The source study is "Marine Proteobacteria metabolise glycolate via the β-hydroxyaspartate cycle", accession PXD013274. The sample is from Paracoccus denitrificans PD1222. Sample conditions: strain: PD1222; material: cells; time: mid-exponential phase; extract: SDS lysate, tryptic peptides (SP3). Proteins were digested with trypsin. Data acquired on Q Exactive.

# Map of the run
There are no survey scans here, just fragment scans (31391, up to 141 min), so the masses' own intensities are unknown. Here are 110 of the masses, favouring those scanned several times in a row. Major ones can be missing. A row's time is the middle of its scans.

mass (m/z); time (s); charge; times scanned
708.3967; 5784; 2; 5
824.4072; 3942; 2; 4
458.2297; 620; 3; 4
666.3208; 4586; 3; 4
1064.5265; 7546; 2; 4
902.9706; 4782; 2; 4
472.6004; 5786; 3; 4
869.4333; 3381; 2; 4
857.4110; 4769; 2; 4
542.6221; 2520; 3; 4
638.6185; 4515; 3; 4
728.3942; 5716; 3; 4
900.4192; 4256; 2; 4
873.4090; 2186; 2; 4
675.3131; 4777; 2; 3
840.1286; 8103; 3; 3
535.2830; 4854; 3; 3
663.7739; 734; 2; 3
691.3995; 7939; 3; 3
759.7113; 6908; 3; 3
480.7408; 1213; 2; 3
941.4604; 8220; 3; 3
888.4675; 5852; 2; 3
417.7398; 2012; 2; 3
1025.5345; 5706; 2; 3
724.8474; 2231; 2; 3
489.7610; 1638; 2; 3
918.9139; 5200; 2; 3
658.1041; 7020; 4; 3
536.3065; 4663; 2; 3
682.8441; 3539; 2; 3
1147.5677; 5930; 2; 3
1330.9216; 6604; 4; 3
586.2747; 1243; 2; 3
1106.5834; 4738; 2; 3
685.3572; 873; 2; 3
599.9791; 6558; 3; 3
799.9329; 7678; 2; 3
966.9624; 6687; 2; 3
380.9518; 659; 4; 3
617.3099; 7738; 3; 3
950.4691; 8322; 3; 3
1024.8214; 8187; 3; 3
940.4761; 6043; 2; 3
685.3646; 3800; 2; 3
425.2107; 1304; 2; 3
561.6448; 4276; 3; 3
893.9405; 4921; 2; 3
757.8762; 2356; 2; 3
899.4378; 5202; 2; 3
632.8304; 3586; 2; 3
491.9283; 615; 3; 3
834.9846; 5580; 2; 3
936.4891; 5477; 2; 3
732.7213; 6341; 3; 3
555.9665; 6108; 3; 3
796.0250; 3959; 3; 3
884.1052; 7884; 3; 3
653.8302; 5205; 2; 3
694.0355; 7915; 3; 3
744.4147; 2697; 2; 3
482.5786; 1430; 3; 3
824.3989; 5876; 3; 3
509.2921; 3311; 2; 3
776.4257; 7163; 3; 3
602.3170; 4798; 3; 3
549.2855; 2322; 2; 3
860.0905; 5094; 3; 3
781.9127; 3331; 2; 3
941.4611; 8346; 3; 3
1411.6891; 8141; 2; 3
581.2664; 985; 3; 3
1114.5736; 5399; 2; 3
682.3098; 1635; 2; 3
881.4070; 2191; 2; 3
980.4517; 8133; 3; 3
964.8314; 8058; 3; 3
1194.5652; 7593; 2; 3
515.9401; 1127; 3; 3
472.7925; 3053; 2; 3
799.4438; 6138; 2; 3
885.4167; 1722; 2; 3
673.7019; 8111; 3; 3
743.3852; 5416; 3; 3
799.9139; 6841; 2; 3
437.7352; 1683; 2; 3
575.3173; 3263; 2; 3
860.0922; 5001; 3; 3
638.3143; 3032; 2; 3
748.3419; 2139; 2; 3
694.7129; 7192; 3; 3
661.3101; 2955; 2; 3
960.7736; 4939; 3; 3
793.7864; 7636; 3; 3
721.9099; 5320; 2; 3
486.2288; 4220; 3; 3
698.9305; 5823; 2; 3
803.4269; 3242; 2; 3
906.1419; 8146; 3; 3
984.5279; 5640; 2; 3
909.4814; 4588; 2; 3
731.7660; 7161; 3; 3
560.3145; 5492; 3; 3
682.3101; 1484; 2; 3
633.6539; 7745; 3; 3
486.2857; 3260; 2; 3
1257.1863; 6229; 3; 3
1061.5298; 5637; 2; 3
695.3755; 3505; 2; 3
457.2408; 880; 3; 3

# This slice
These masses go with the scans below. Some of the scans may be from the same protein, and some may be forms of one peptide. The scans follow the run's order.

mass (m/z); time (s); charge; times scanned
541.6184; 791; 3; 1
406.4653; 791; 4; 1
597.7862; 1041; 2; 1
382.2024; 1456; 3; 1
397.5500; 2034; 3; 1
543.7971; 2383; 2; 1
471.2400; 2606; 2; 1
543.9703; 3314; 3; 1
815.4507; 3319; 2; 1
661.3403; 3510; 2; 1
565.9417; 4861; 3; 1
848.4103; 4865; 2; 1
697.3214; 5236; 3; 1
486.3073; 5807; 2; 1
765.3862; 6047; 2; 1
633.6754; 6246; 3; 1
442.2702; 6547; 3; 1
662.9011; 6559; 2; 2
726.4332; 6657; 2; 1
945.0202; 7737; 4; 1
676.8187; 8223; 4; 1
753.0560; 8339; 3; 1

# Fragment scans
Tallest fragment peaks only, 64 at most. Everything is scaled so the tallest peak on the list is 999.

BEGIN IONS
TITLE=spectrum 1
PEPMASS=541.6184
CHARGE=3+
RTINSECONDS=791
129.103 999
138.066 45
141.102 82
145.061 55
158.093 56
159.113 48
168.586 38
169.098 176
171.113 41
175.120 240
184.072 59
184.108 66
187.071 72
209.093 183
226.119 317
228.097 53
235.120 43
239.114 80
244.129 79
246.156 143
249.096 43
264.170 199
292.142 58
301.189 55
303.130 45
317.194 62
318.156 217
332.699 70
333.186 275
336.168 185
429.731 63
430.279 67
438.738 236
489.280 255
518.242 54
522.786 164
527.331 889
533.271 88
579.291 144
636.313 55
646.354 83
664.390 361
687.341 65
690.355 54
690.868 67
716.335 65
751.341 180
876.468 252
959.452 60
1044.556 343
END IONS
Assignment: DKPTHPAPDHPALAR
Probability: 0.98
Ion assignments: 175.120 = y1 | 246.156 = y2 | 430.279 = y4 | 527.331 = y5 | 264.170 = y5 2+ | 664.390 = y6 | 332.699 = y6 2+ | 876.468 = y8 | 438.738 = y8 2+ | 1044.556 = y10 | 522.786 = y10 2+ | 690.355 = y13 2+ | 244.129 = b2 | 579.291 = b5 | 959.452 = b9 | 158.093 = y1-NH3 | 429.731 = y8-H2O 2+ | 226.119 = b2-H2O | 141.102 = internal PA-CO | 169.098 = internal PA | 235.120 = internal HP | 239.114 = internal TH | 318.156 = internal PTH-H2O | 336.168 = internal PTH
Probably co-isolated: GSGEDM(+15.99)GVSAR, charge 2, m/z 541.23; its peaks: 145.061 = b2 | 333.186 = y3 | 489.280 = y5 | 636.313 = y6 | 751.341 = y7

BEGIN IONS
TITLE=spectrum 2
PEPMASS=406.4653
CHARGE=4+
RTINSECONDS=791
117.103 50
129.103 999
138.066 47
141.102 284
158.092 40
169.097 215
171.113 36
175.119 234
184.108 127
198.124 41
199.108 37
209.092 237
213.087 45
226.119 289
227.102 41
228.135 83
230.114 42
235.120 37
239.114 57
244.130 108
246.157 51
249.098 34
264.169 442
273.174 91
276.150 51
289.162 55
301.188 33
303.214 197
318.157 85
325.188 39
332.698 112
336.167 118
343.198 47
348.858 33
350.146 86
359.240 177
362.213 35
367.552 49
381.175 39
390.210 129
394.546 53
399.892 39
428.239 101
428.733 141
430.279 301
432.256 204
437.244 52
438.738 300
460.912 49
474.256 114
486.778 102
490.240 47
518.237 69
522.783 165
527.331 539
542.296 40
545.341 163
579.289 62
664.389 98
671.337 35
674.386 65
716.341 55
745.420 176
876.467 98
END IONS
The same neutral mass as scan 1, at another charge and at about the same time. The peaks in common include that scan's y4, y5, y5 2+, y6, y6 2+, y8, y8 2+ and y10 2+.
Assignment: DKPTHPAPDHPALAR
Probability: 0.98
Ion assignments: 175.119 = y1 | 246.157 = y2 | 359.240 = y3 | 430.279 = y4 | 527.331 = y5 | 264.169 = y5 2+ | 664.389 = y6 | 332.698 = y6 2+ | 390.210 = y7 2+ | 876.467 = y8 | 438.738 = y8 2+ | 474.256 = y9 2+ | 522.783 = y10 2+ | 348.858 = y10 3+ | 394.546 = y11 3+ | 244.130 = b2 | 579.289 = b5 | 226.119 = b6 3+ | 158.092 = y1-NH3 | 227.102 = b2-NH3 | 141.102 = internal PA-CO | 169.097 = internal PA | 171.113 = internal PT-CO | 199.108 = internal PT | 213.087 = internal PD | 235.120 = internal HP | 239.114 = internal TH | 318.157 = internal PTH-H2O | 336.167 = internal PTH | 350.146 = internal PDH | 381.175 = internal PAPD | 518.237 = internal PAPDH
Probably co-isolated: DKVQAEIEKR, charge 3, m/z 405.89; its peaks: 303.214 = y2 | 343.198 = b3 | 432.256 = y3 | 542.296 = b5 | 545.341 = y4 | 671.337 = b6 | 674.386 = y5 | 745.420 = y6

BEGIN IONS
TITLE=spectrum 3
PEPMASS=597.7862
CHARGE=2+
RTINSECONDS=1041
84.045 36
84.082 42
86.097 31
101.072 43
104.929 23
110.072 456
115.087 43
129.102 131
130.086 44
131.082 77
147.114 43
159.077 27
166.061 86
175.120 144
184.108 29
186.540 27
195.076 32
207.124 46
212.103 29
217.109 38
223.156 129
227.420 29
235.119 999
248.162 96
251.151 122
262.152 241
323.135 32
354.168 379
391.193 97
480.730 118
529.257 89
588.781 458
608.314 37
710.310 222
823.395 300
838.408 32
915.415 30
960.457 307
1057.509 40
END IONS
Assignment: HPHIFGDESR
Probability: 0.99
Ion assignments: 175.120 = y1 | 262.152 = y2 | 391.193 = y3 | 710.310 = y6 | 823.395 = y7 | 960.457 = y8 | 480.730 = y8 2+ | 1057.509 = y9 | 529.257 = y9 2+ | 235.119 = b2 | 217.109 = b2-H2O | 354.168 = b3-H2O | 915.415 = b8-H2O | 207.124 = a2 | 588.781 = parent-H2O 2+ | 223.156 = internal HI-CO | 251.151 = internal HI | 84.045 = imm. E-H2O | 86.097 = imm. L/I | 110.072 = imm. H

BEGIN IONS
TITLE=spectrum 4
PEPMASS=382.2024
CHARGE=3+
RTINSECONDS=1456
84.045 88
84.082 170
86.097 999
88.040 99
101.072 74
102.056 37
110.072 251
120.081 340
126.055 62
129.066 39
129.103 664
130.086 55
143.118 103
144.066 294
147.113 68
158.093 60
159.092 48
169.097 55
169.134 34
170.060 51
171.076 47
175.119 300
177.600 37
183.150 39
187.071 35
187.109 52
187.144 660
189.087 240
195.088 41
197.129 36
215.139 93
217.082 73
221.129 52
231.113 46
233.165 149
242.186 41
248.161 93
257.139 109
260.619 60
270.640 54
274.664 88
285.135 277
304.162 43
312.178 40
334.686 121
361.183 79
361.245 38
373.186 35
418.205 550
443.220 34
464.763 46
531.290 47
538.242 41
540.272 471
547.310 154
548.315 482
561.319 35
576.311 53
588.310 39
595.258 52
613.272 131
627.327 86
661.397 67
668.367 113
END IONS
Assignment: DTFIKPMHR
Probability: 0.99
Ion assignments: 175.119 = y1 | 312.178 = y2 | 443.220 = y3 | 540.272 = y4 | 270.640 = y4 2+ | 668.367 = y5 | 334.686 = y5 2+ | 464.763 = y7 2+ | 217.082 = b2 | 158.093 = y1-NH3 | 88.040 = a1 | 189.087 = a2 | 84.082 = imm. K-NH3 | 86.097 = imm. L/I | 110.072 = imm. H | 120.081 = imm. F

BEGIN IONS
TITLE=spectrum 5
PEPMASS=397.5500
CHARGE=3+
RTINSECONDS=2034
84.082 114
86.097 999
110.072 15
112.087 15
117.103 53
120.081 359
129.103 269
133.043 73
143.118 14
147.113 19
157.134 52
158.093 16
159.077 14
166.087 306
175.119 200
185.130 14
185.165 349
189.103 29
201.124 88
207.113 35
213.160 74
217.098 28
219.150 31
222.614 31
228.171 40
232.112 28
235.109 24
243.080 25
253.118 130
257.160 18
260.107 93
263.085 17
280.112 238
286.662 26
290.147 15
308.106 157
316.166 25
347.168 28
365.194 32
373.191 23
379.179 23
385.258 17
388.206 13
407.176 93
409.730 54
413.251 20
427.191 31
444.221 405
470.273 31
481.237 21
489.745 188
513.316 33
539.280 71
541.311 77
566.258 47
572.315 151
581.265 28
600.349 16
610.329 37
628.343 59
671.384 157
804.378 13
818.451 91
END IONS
Assignment: IVC(+57.02)FVKPGDR
Probability: 0.99
Ion assignments: 175.119 = y1 | 290.147 = y2 | 347.168 = y3 | 444.221 = y4 | 222.614 = y4 2+ | 572.315 = y5 | 286.662 = y5 2+ | 671.384 = y6 | 818.451 = y7 | 409.730 = y7 2+ | 489.745 = y8 2+ | 539.280 = y9 2+ | 213.160 = b2 | 373.191 = b3 | 158.093 = y1-NH3 | 427.191 = y4-NH3 | 481.237 = y8-NH3 2+ | 185.165 = a2 | 228.171 = internal VK | 232.112 = internal VC(+57.02)-CO | 260.107 = internal VC(+57.02) | 280.112 = internal C(+57.02)F-CO | 308.106 = internal C(+57.02)F | 407.176 = internal VC(+57.02)F | 84.082 = imm. K-NH3 | 86.097 = imm. L/I | 112.087 = imm. R-NH3 | 120.081 = imm. F | 133.043 = imm. C(cam)

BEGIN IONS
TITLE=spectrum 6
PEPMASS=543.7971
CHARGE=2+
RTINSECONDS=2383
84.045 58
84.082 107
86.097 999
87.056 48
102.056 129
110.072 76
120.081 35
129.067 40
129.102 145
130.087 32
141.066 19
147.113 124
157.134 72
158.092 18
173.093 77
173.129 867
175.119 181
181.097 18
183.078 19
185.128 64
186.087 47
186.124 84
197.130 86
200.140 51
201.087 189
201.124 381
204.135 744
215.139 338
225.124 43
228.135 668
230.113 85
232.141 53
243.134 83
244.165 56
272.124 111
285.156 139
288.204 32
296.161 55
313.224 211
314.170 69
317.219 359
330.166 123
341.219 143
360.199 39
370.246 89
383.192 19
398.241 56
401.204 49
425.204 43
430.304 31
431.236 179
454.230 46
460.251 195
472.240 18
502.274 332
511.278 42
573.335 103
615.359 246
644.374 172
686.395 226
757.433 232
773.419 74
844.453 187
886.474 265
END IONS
Assignment: SIEAALAAQGR
Probability: 0.99
Ion assignments: 175.119 = y1 | 232.141 = y2 | 360.199 = y3 | 431.236 = y4 | 502.274 = y5 | 615.359 = y6 | 686.395 = y7 | 757.433 = y8 | 886.474 = y9 | 201.124 = b2 | 330.166 = b3 | 401.204 = b4 | 472.240 = b5 | 158.092 = y1-NH3 | 383.192 = b4-H2O | 454.230 = b5-H2O | 173.129 = a2 | 157.134 = internal AL-CO | 173.093 = internal EA-CO | 183.078 = internal EA-H2O | 185.128 = internal AL | 186.087 = internal QG | 201.087 = internal EA | 215.139 = internal IE-CO | 225.124 = internal IE-H2O | 243.134 = internal IE | 272.124 = internal EAA | 296.161 = internal IEA-H2O | 314.170 = internal IEA | 84.045 = imm. E-H2O | 86.097 = imm. L/I | 102.056 = imm. E

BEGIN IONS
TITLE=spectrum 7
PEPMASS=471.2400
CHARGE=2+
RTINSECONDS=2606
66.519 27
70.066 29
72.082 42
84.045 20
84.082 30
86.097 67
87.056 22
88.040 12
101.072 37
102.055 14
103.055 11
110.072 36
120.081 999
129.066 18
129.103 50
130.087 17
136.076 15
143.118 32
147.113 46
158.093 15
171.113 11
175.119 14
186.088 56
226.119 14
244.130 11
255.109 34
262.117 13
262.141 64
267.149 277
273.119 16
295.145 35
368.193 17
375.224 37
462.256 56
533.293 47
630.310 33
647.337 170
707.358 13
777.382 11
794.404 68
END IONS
Assignment: FFNASLDK
Probability: 0.99
Ion assignments: 147.113 = y1 | 262.141 = y2 | 375.224 = y3 | 462.256 = y4 | 533.293 = y5 | 267.149 = y5 2+ | 647.337 = y6 | 794.404 = y7 | 295.145 = b2 | 129.103 = y1-H2O | 130.087 = y1-NH3 | 244.130 = y2-H2O | 630.310 = y6-NH3 | 777.382 = y7-NH3 | 158.093 = internal NA-CO | 186.088 = internal NA | 255.109 = internal NAS-H2O | 262.117 = internal FN | 273.119 = internal NAS | 84.082 = imm. K-NH3 | 86.097 = imm. L/I | 87.056 = imm. N | 88.040 = imm. D | 120.081 = imm. F

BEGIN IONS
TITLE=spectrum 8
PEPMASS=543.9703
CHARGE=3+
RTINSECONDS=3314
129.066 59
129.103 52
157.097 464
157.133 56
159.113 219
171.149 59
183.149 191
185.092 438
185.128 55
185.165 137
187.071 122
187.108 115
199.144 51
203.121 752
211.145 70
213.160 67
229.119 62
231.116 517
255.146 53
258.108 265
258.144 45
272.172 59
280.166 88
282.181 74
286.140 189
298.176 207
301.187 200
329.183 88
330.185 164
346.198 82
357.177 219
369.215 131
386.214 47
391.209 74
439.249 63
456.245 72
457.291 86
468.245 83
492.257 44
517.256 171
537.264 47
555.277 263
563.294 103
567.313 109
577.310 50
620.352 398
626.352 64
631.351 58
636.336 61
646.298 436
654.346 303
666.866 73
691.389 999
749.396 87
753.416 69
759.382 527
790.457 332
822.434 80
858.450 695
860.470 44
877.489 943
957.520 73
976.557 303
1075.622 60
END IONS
Assignment: SPIAGEVVSVAYRPGK
Probability: 0.99
Ion assignments: 301.187 = y3 | 457.291 = y4 | 620.352 = y5 | 691.389 = y6 | 346.198 = y6 2+ | 790.457 = y7 | 877.489 = y8 | 439.249 = y8 2+ | 976.557 = y9 | 1075.622 = y10 | 631.351 = y12 2+ | 666.866 = y13 2+ | 185.092 = b2 | 298.176 = b3 | 369.215 = b4 | 555.277 = b6 | 654.346 = b7 | 753.416 = b8 | 129.103 = y1-H2O | 187.108 = y2-NH3 | 860.470 = y8-NH3 | 280.166 = b3-H2O | 537.264 = b6-H2O | 636.336 = b7-H2O | 822.434 = b9-H2O | 157.097 = a2 | 626.352 = a7 | 129.066 = internal AG | 157.133 = internal IA-CO | 171.149 = internal VV-CO | 183.149 = internal PI-CO | 185.128 = internal IA | 187.071 = internal GE | 199.144 = internal VV | 211.145 = internal PI | 229.119 = internal EV | 258.108 = internal AGE | 258.144 = internal SVA | 282.181 = internal PIA | 286.140 = internal GEV | 357.177 = internal AGEV | 391.209 = internal AYR | 468.245 = internal PIAGE | 567.313 = internal PIAGEV

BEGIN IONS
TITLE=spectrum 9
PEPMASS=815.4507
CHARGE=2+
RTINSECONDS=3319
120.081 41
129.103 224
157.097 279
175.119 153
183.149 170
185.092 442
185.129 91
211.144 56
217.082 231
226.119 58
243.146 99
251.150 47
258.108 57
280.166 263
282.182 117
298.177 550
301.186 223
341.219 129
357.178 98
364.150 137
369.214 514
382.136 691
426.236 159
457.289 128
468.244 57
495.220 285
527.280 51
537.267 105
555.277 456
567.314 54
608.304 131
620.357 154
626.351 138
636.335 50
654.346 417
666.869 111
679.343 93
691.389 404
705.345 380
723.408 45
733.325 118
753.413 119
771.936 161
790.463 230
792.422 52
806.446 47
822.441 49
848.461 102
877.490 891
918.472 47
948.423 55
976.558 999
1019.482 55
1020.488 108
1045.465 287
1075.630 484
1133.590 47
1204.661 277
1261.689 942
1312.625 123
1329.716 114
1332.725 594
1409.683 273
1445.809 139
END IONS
Same neutral mass as scan 8, at another charge and at about the same time. Recurring here: that scan's y4, y5, y6, y7, y8, y9, y10 and y13 2+.
Assignment: SPIAGEVVSVAYRPGK
Probability: 0.99
Ion assignments: 301.186 = y3 | 457.289 = y4 | 620.357 = y5 | 691.389 = y6 | 790.463 = y7 | 877.490 = y8 | 976.558 = y9 | 1075.630 = y10 | 1204.661 = y11 | 1261.689 = y12 | 1332.725 = y13 | 666.869 = y13 2+ | 1445.809 = y14 | 723.408 = y14 2+ | 771.936 = y15 2+ | 185.092 = b2 | 298.177 = b3 | 369.214 = b4 | 426.236 = b5 | 555.277 = b6 | 654.346 = b7 | 753.413 = b8 | 1329.716 = b13 | 129.103 = y1-H2O | 280.166 = b3-H2O | 537.267 = b6-H2O | 636.335 = b7-H2O | 822.441 = b9-H2O | 157.097 = a2 | 341.219 = a4 | 527.280 = a6 | 626.351 = a7 | 806.446 = parent-H2O 2+ | 183.149 = internal PI-CO | 185.129 = internal IA | 211.144 = internal PI | 258.108 = internal AGE | 282.182 = internal PIA | 357.178 = internal AGEV | 468.244 = internal PIAGE | 567.314 = internal PIAGEV

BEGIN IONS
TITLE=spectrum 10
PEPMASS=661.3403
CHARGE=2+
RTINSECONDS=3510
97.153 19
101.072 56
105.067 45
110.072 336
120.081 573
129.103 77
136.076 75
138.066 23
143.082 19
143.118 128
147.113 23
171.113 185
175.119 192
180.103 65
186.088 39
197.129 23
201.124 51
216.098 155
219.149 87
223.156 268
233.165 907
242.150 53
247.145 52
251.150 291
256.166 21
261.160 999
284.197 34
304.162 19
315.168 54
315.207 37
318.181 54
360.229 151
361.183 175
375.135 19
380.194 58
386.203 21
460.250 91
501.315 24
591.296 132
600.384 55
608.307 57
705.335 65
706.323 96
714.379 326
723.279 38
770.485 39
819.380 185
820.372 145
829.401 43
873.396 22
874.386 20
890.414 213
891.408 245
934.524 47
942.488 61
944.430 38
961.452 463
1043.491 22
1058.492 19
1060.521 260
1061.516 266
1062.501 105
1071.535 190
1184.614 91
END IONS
Assignment: HLEIDPEEALR
Probability: 0.95
Ion assignments: 175.119 = y1 | 714.379 = y6 | 829.401 = y7 | 942.488 = y8 | 1071.535 = y9 | 1184.614 = y10 | 251.150 = b2 | 380.194 = b3 | 608.307 = b5 | 223.156 = a2 | 110.072 = imm. H
Probably co-isolated: LFVAANNMVGER, charge 2, m/z 660.84; its peaks: 261.160 = b2 | 304.162 = y2 | 360.229 = b3 | 361.183 = y3 | 460.250 = y4 | 591.296 = y5 | 705.335 = y6 | 819.380 = y7 | 890.414 = y8 | 961.452 = y9 | 1060.521 = y10

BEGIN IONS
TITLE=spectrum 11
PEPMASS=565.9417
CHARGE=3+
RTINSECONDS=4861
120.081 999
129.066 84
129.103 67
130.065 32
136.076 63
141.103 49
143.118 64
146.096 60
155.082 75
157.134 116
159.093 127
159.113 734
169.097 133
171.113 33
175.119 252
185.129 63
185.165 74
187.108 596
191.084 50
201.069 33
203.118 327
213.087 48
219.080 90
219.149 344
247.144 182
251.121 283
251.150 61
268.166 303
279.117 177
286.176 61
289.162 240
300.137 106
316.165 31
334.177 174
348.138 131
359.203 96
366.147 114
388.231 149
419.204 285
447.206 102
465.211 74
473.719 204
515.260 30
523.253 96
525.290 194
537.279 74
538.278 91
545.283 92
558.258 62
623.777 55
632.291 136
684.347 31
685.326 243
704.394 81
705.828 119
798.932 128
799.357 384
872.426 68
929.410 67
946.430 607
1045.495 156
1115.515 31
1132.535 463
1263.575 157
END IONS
Assignment: VSVFMSVFNC(+57.02)HVNR
Probability: 0.99
Ion assignments: 175.119 = y1 | 289.162 = y2 | 388.231 = y3 | 525.290 = y4 | 685.326 = y5 | 799.357 = y6 | 946.430 = y7 | 473.719 = y7 2+ | 1045.495 = y8 | 523.253 = y8 2+ | 1132.535 = y9 | 1263.575 = y10 | 632.291 = y10 2+ | 705.828 = y11 2+ | 187.108 = b2 | 286.176 = b3 | 929.410 = y7-NH3 | 465.211 = y7-NH3 2+ | 1115.515 = y9-NH3 | 558.258 = y9-NH3 2+ | 623.777 = y10-NH3 2+ | 169.097 = b2-H2O | 268.166 = b3-H2O | 159.113 = a2 | 191.084 = internal MS-CO | 201.069 = internal MS-H2O | 219.080 = internal MS | 219.149 = internal VF-CO | 247.144 = internal VF | 251.121 = internal FM-CO | 279.117 = internal FM | 316.165 = internal SVF-H2O | 334.177 = internal SVF | 348.138 = internal FMS-H2O | 366.147 = internal FMS | 120.081 = imm. F

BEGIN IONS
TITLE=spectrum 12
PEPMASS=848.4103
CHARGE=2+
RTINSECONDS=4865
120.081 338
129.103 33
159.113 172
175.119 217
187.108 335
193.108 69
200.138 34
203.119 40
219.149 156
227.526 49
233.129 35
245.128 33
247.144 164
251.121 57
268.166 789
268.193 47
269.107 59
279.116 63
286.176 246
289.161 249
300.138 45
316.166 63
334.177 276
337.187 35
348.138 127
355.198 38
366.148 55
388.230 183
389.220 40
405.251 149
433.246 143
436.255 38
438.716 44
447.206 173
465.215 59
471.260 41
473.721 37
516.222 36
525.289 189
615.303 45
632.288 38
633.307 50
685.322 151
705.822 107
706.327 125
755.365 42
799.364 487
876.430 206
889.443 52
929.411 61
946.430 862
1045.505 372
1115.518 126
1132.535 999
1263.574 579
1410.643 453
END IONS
The same neutral mass as scan 11, at another charge and at about the same time. Recurring here: that scan's y6, y7, y7 2+, y8, y9, y10, y10 2+ and y11 2+.
Assignment: VSVFMSVFNC(+57.02)HVNR
Probability: 0.99
Ion assignments: 175.119 = y1 | 289.161 = y2 | 388.230 = y3 | 525.289 = y4 | 685.322 = y5 | 799.364 = y6 | 946.430 = y7 | 473.721 = y7 2+ | 1045.505 = y8 | 1132.535 = y9 | 1263.574 = y10 | 632.288 = y10 2+ | 1410.643 = y11 | 705.822 = y11 2+ | 755.365 = y12 2+ | 187.108 = b2 | 286.176 = b3 | 433.246 = b4 | 929.411 = y7-NH3 | 465.215 = y7-NH3 2+ | 1115.518 = y9-NH3 | 268.166 = b3-H2O | 633.307 = b6-H2O | 159.113 = a2 | 405.251 = a4 | 219.149 = internal VF-CO | 247.144 = internal VF | 251.121 = internal FM-CO | 279.116 = internal FM | 316.166 = internal SVF-H2O | 334.177 = internal SVF | 348.138 = internal FMS-H2O | 366.148 = internal FMS | 120.081 = imm. F | 706.327 = y11 2+ isotope

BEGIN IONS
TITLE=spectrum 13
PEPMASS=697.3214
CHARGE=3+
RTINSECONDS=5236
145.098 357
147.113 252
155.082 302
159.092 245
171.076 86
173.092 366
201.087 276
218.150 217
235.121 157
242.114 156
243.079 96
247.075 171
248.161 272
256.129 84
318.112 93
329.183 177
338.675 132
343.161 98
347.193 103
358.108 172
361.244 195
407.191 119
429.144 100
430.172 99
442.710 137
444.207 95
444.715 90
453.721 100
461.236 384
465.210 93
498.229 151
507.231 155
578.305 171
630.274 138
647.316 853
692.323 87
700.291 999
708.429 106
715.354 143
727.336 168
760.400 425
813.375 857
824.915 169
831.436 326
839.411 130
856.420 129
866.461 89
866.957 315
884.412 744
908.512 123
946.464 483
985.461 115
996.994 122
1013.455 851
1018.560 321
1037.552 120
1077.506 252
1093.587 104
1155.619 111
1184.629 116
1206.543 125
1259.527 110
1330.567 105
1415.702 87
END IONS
Assignment: RPEDSDLAEMDALWNEAK
Probability: 0.99
Ion assignments: 147.113 = y1 | 218.150 = y2 | 347.193 = y3 | 461.236 = y4 | 647.316 = y5 | 760.400 = y6 | 831.436 = y7 | 946.464 = y8 | 1077.506 = y9 | 1206.543 = y10 | 498.229 = b4 | 700.291 = b6 | 813.375 = b7 | 407.191 = b7 2+ | 884.412 = b8 | 442.710 = b8 2+ | 1013.455 = b9 | 507.231 = b9 2+ | 1259.527 = b11 | 1330.567 = b12 | 329.183 = y3-H2O | 444.207 = y4-NH3 | 856.420 = a8 | 985.461 = a9 | 173.092 = internal AE-CO | 201.087 = internal AE | 247.075 = internal MD | 318.112 = internal MDA | 430.172 = internal WNE | 159.092 = imm. W

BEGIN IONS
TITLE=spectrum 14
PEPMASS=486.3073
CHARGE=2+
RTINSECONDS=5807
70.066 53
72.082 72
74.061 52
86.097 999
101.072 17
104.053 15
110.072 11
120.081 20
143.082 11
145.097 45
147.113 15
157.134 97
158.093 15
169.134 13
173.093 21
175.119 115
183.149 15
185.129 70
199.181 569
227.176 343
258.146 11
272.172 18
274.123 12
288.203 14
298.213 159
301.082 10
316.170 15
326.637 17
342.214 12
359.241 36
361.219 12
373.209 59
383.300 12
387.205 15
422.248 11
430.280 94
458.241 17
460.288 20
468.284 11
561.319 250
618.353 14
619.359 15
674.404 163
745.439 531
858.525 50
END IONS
Assignment: LLAIMAALR
Probability: 0.80
Close rivals: LIAIMAALR 0.20
Leucine and isoleucine cannot be told apart here.
Ion assignments for the first candidate: 175.119 = y1 | 288.203 = y2 | 359.241 = y3 | 430.280 = y4 | 561.319 = y5 | 674.404 = y6 | 745.439 = y7 | 858.525 = y8 | 227.176 = b2 | 298.213 = b3 | 158.093 = y1-NH3 | 342.214 = y3-NH3 | 199.181 = a2 | 143.082 = internal AA | 157.134 = internal LA-CO | 185.129 = internal LA | 274.123 = internal MAA | 316.170 = internal AIM | 387.205 = internal AIMA | 86.097 = imm. L/I | 104.053 = imm. M

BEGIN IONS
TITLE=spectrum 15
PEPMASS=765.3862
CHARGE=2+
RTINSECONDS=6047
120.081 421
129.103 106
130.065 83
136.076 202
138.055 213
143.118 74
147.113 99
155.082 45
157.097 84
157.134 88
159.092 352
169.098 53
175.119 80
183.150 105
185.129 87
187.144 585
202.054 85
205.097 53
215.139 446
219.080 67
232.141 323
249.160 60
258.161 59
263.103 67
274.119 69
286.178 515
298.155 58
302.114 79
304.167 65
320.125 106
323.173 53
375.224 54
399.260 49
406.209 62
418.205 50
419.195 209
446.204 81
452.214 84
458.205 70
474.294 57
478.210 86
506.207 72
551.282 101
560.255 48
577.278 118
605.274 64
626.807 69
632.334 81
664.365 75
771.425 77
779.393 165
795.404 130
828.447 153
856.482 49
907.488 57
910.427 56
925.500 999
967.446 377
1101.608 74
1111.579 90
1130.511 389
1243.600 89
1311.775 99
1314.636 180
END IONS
Assignment: VGFDWPGPAEVLDK
Probability: 0.99
Ion assignments: 147.113 = y1 | 375.224 = y3 | 474.294 = y4 | 771.425 = y7 | 828.447 = y8 | 925.500 = y9 | 1111.579 = y10 | 157.097 = b2 | 304.167 = b3 | 419.195 = b4 | 605.274 = b5 | 907.488 = y9-H2O | 129.103 = a2 | 577.278 = a5 | 320.125 = internal GFD | 323.173 = internal PGPA | 452.214 = internal PGPAE | 506.207 = internal GFDW | 551.282 = internal PGPAEV | 120.081 = imm. F | 159.092 = imm. W
Probably co-isolated: TIALYGDYTLADGR, charge 2, m/z 764.89; its peaks: 175.119 = y1 | 215.139 = b2 | 232.141 = y2 | 286.178 = b3 | 399.260 = b4 | 418.205 = y4 | 632.334 = y6 | 795.404 = y7 | 910.427 = y8 | 967.446 = y9 | 1130.511 = y10 | 1243.600 = y11 | 1314.636 = y12

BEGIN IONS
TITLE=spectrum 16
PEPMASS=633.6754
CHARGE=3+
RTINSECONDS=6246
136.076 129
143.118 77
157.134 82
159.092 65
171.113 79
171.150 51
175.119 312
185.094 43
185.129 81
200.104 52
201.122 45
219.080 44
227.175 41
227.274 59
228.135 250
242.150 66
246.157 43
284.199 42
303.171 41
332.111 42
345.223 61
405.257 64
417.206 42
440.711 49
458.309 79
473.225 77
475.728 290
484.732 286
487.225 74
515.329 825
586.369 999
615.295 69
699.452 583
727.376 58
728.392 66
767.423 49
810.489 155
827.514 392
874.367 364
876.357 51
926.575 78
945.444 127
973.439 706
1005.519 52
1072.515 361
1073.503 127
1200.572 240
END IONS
Assignment: MDDGRDLAVVQIAGLVAR
Probability: 0.99
Ion assignments: 175.119 = y1 | 246.157 = y2 | 345.223 = y3 | 458.309 = y4 | 515.329 = y5 | 586.369 = y6 | 699.452 = y7 | 827.514 = y8 | 926.575 = y9 | 874.367 = b8 | 973.439 = b9 | 487.225 = b9 2+ | 1072.515 = b10 | 1200.572 = b11 | 810.489 = y8-NH3 | 219.080 = a2 | 945.444 = a9 | 143.118 = internal AV-CO | 157.134 = internal LA-CO | 171.113 = internal AV | 185.129 = internal LA | 228.135 = internal VQ | 242.150 = internal QI | 284.199 = internal LAV

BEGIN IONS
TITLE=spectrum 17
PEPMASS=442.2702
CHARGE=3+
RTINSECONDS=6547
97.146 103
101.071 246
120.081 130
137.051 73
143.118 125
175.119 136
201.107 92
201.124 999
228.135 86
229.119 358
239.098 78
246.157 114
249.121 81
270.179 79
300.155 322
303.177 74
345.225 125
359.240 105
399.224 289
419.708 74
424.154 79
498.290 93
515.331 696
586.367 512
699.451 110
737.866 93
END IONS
Compared with scan 16, this peptide measures about 574.22 Da lighter. Shared peaks include scan 16's y1, y2, y3, y5, y6 and y7. Moved by the same mass: that scan's b8 to 300.155 (b3 here), b9 to 399.224 (b4 here), b10 to 498.290 (b5 here).
Assignment: DLAVVQIAGLVAR
Probability: 0.99
Ion assignments: 175.119 = y1 | 246.157 = y2 | 345.225 = y3 | 515.331 = y5 | 586.367 = y6 | 699.451 = y7 | 229.119 = b2 | 300.155 = b3 | 399.224 = b4 | 498.290 = b5 | 201.124 = a2 | 228.135 = internal VQ | 270.179 = internal AVV | 101.071 = imm. Q

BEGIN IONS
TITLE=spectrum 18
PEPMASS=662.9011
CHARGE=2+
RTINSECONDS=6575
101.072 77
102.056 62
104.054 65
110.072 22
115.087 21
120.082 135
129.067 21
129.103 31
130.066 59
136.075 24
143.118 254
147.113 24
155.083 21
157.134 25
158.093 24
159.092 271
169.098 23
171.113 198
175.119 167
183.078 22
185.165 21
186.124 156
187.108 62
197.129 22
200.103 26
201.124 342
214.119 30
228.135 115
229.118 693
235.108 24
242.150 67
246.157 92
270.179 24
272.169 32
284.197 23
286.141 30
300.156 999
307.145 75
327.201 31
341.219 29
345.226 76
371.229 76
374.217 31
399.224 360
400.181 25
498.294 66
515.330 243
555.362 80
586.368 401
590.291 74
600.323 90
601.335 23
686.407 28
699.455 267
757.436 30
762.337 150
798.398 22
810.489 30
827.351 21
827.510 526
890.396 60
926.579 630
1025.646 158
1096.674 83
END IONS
The same neutral mass as scan 17, in a different charge state and at about the same time. Recurring here: that scan's b4, b5, y1, y2, y3, y5, y6 and y7.
Assignment: DLAVVQIAGLVAR
Probability: 0.99
Ion assignments: 175.119 = y1 | 246.157 = y2 | 345.226 = y3 | 515.330 = y5 | 586.368 = y6 | 699.455 = y7 | 827.510 = y8 | 926.579 = y9 | 1025.646 = y10 | 1096.674 = y11 | 229.118 = b2 | 300.156 = b3 | 399.224 = b4 | 498.294 = b5 | 158.093 = y1-NH3 | 810.489 = y8-NH3 | 201.124 = a2 | 371.229 = a4 | 129.067 = internal AG | 143.118 = internal AV-CO | 171.113 = internal AV | 228.135 = internal VQ | 242.150 = internal QI | 284.197 = internal LAV | 327.201 = internal VVQ | 341.219 = internal VQI | 101.072 = imm. Q

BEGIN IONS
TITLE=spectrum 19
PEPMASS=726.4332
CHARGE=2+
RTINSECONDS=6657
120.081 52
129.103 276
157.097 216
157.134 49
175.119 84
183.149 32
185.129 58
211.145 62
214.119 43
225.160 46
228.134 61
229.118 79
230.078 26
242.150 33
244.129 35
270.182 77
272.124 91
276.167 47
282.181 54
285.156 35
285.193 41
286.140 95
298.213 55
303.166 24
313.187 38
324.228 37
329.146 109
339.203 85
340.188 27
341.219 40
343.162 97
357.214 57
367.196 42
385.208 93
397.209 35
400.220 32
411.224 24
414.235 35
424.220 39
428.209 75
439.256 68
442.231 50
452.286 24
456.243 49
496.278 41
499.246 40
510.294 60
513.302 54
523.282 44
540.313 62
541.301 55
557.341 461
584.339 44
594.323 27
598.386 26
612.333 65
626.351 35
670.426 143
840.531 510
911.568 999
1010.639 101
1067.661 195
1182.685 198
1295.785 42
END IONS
Assignment: GVLDGVALGLPALTR
Probability: 0.99
Ion assignments: 175.119 = y1 | 276.167 = y2 | 557.341 = y5 | 670.426 = y6 | 840.531 = y8 | 911.568 = y9 | 1010.639 = y10 | 1067.661 = y11 | 1182.685 = y12 | 157.097 = b2 | 270.182 = b3 | 385.208 = b4 | 442.231 = b5 | 541.301 = b6 | 612.333 = b7 | 540.313 = y5-NH3 | 367.196 = b4-H2O | 424.220 = b5-H2O | 594.323 = b7-H2O | 129.103 = a2 | 357.214 = a4 | 414.235 = a5 | 513.302 = a6 | 584.339 = a7 | 157.134 = internal AL-CO | 183.149 = internal LP-CO | 185.129 = internal AL | 211.145 = internal LP | 228.134 = internal GVA | 229.118 = internal LD | 242.150 = internal ALG | 272.124 = internal DGV | 282.181 = internal LPA | 286.140 = internal LDG | 339.203 = internal GLPA | 341.219 = internal GVAL | 343.162 = internal DGVA

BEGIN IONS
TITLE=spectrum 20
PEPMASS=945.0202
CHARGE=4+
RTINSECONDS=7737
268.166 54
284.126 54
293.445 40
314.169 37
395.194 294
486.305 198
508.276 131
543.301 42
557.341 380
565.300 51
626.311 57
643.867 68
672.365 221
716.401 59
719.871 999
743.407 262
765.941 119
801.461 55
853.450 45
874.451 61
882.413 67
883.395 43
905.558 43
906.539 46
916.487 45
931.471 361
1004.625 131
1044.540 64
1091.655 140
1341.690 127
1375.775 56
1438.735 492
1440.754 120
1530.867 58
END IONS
Assignment: VTPARPGLIVSPADGVVSLIEPAVPPAELGMADAPLTR
Probability: 0.90
Ion assignments: 486.305 = y4 | 557.341 = y5 | 672.365 = y6 | 743.407 = y7 | 874.451 = y8 | 931.471 = y9 | 1044.540 = y10 | 1341.690 = y13 | 1438.735 = y14 | 719.871 = y14 2+ | 853.450 = y17 2+ | 905.558 = b9 | 1004.625 = b10 | 1091.655 = b11 | 716.401 = b15 2+ | 1530.867 = b16 | 765.941 = b16 2+ | 268.166 = internal PGL | 284.126 = internal PAD | 314.169 = internal AEL | 395.194 = internal PPAE | 508.276 = internal PPAEL | 565.300 = internal PPAELG

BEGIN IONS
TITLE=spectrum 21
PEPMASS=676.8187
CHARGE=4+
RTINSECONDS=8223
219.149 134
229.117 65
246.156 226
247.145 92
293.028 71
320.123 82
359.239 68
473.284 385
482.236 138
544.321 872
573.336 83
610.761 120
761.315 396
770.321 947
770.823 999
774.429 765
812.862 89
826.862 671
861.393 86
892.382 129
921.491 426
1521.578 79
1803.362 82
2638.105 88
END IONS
Assignment: ESADHAHLTEEFGDLMFVMANLAR
Probability: 0.90
Ion assignments: 246.156 = y2 | 359.239 = y3 | 473.284 = y4 | 544.321 = y5 | 774.429 = y7 | 921.491 = y8 | 610.761 = b11 2+ | 770.321 = b14 2+ | 826.862 = b15 2+ | 892.382 = b16 2+ | 761.315 = b14-H2O 2+ | 219.149 = internal FV-CO | 229.117 = internal DL | 247.145 = internal FV | 320.123 = internal FGD | 770.823 = b14 2+ isotope

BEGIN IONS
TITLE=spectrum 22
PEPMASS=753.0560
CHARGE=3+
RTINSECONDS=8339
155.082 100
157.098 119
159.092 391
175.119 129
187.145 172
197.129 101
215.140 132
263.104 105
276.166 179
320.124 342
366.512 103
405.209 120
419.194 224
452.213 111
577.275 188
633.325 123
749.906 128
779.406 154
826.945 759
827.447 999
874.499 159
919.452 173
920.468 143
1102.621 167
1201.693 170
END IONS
Relative to scan 15, the neutral mass is about 727.39 Da heavier. The peaks in common include scan 15's b2 and b4. Moved by the same mass: scan 15's y1 to 874.499 (y7 here), y3 to 1102.621 (y9 here), y4 to 1201.693 (y10 here).
Assignment: VGFDWPGPAEVLDKIVEETR
Probability: 0.99
Ion assignments: 175.119 = y1 | 276.166 = y2 | 405.209 = y3 | 633.325 = y5 | 874.499 = y7 | 1102.621 = y9 | 1201.693 = y10 | 749.906 = y13 2+ | 826.945 = y15 2+ | 157.098 = b2 | 419.194 = b4 | 155.082 = internal PG | 263.104 = internal FD | 320.124 = internal GFD | 452.213 = internal PGPAE | 159.092 = imm. W | 827.447 = y15 2+ isotope

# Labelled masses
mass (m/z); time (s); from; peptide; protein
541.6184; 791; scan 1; DKPTHPAPDHPALAR; Nucleoside triphosphate pyrophosphohydrolase (A1B1X5)
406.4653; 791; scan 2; DKPTHPAPDHPALAR; Nucleoside triphosphate pyrophosphohydrolase (A1B1X5)
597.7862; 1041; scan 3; HPHIFGDESR; Nucleoside triphosphate pyrophosphohydrolase (A1B1X5)
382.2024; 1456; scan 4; DTFIKPMHR; psd
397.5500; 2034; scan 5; IVC(+57.02)FVKPGDR; psd
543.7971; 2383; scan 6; SIEAALAAQGR; Nucleoside triphosphate pyrophosphohydrolase (A1B1X5)
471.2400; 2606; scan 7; FFNASLDK; psd
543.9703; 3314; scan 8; SPIAGEVVSVAYRPGK; psd
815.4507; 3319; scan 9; SPIAGEVVSVAYRPGK; psd
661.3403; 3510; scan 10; HLEIDPEEALR; Nucleoside triphosphate pyrophosphohydrolase (A1B1X5)
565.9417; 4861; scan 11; VSVFMSVFNC(+57.02)HVNR; psd
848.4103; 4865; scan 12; VSVFMSVFNC(+57.02)HVNR; psd
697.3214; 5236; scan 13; RPEDSDLAEMDALWNEAK; Nucleoside triphosphate pyrophosphohydrolase (A1B1X5)
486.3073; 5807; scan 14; LLAIMAALR (I or L uncertain); Nucleoside triphosphate pyrophosphohydrolase (A1B1X5)
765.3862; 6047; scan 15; VGFDWPGPAEVLDK; Nucleoside triphosphate pyrophosphohydrolase (A1B1X5)
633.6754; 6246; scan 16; MDDGRDLAVVQIAGLVAR; psd
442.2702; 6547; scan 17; DLAVVQIAGLVAR; psd
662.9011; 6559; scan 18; DLAVVQIAGLVAR; psd
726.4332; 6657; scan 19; GVLDGVALGLPALTR; Nucleoside triphosphate pyrophosphohydrolase (A1B1X5)
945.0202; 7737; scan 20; VTPARPGLIVSPADGVVSLIEPAVPPAELGMADAPLTR; psd
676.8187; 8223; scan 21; ESADHAHLTEEFGDLMFVMANLAR; Nucleoside triphosphate pyrophosphohydrolase (A1B1X5)
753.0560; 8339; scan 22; VGFDWPGPAEVLDKIVEETR; Nucleoside triphosphate pyrophosphohydrolase (A1B1X5)

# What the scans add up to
- Scans 1, 2, 3, 6, 10, 13, 14, 15, 19, 21 and 22: 10 peptides of Nucleoside triphosphate pyrophosphohydrolase (Pden_1418, A1B1X5). These scans cover residues 4-18, 29-37, 118-127, 153-167, 178-197, 204-238 and 250-278 of its 283 residues.
- Scans 4, 5, 7, 8, 9, 11, 12, 16, 17, 18 and 20: 8 peptides of Phosphatidylserine decarboxylase proenzyme (psd, A1BB59). These scans cover residues 5-13, 57-132, 146-163 and 165-174 of its 226 residues.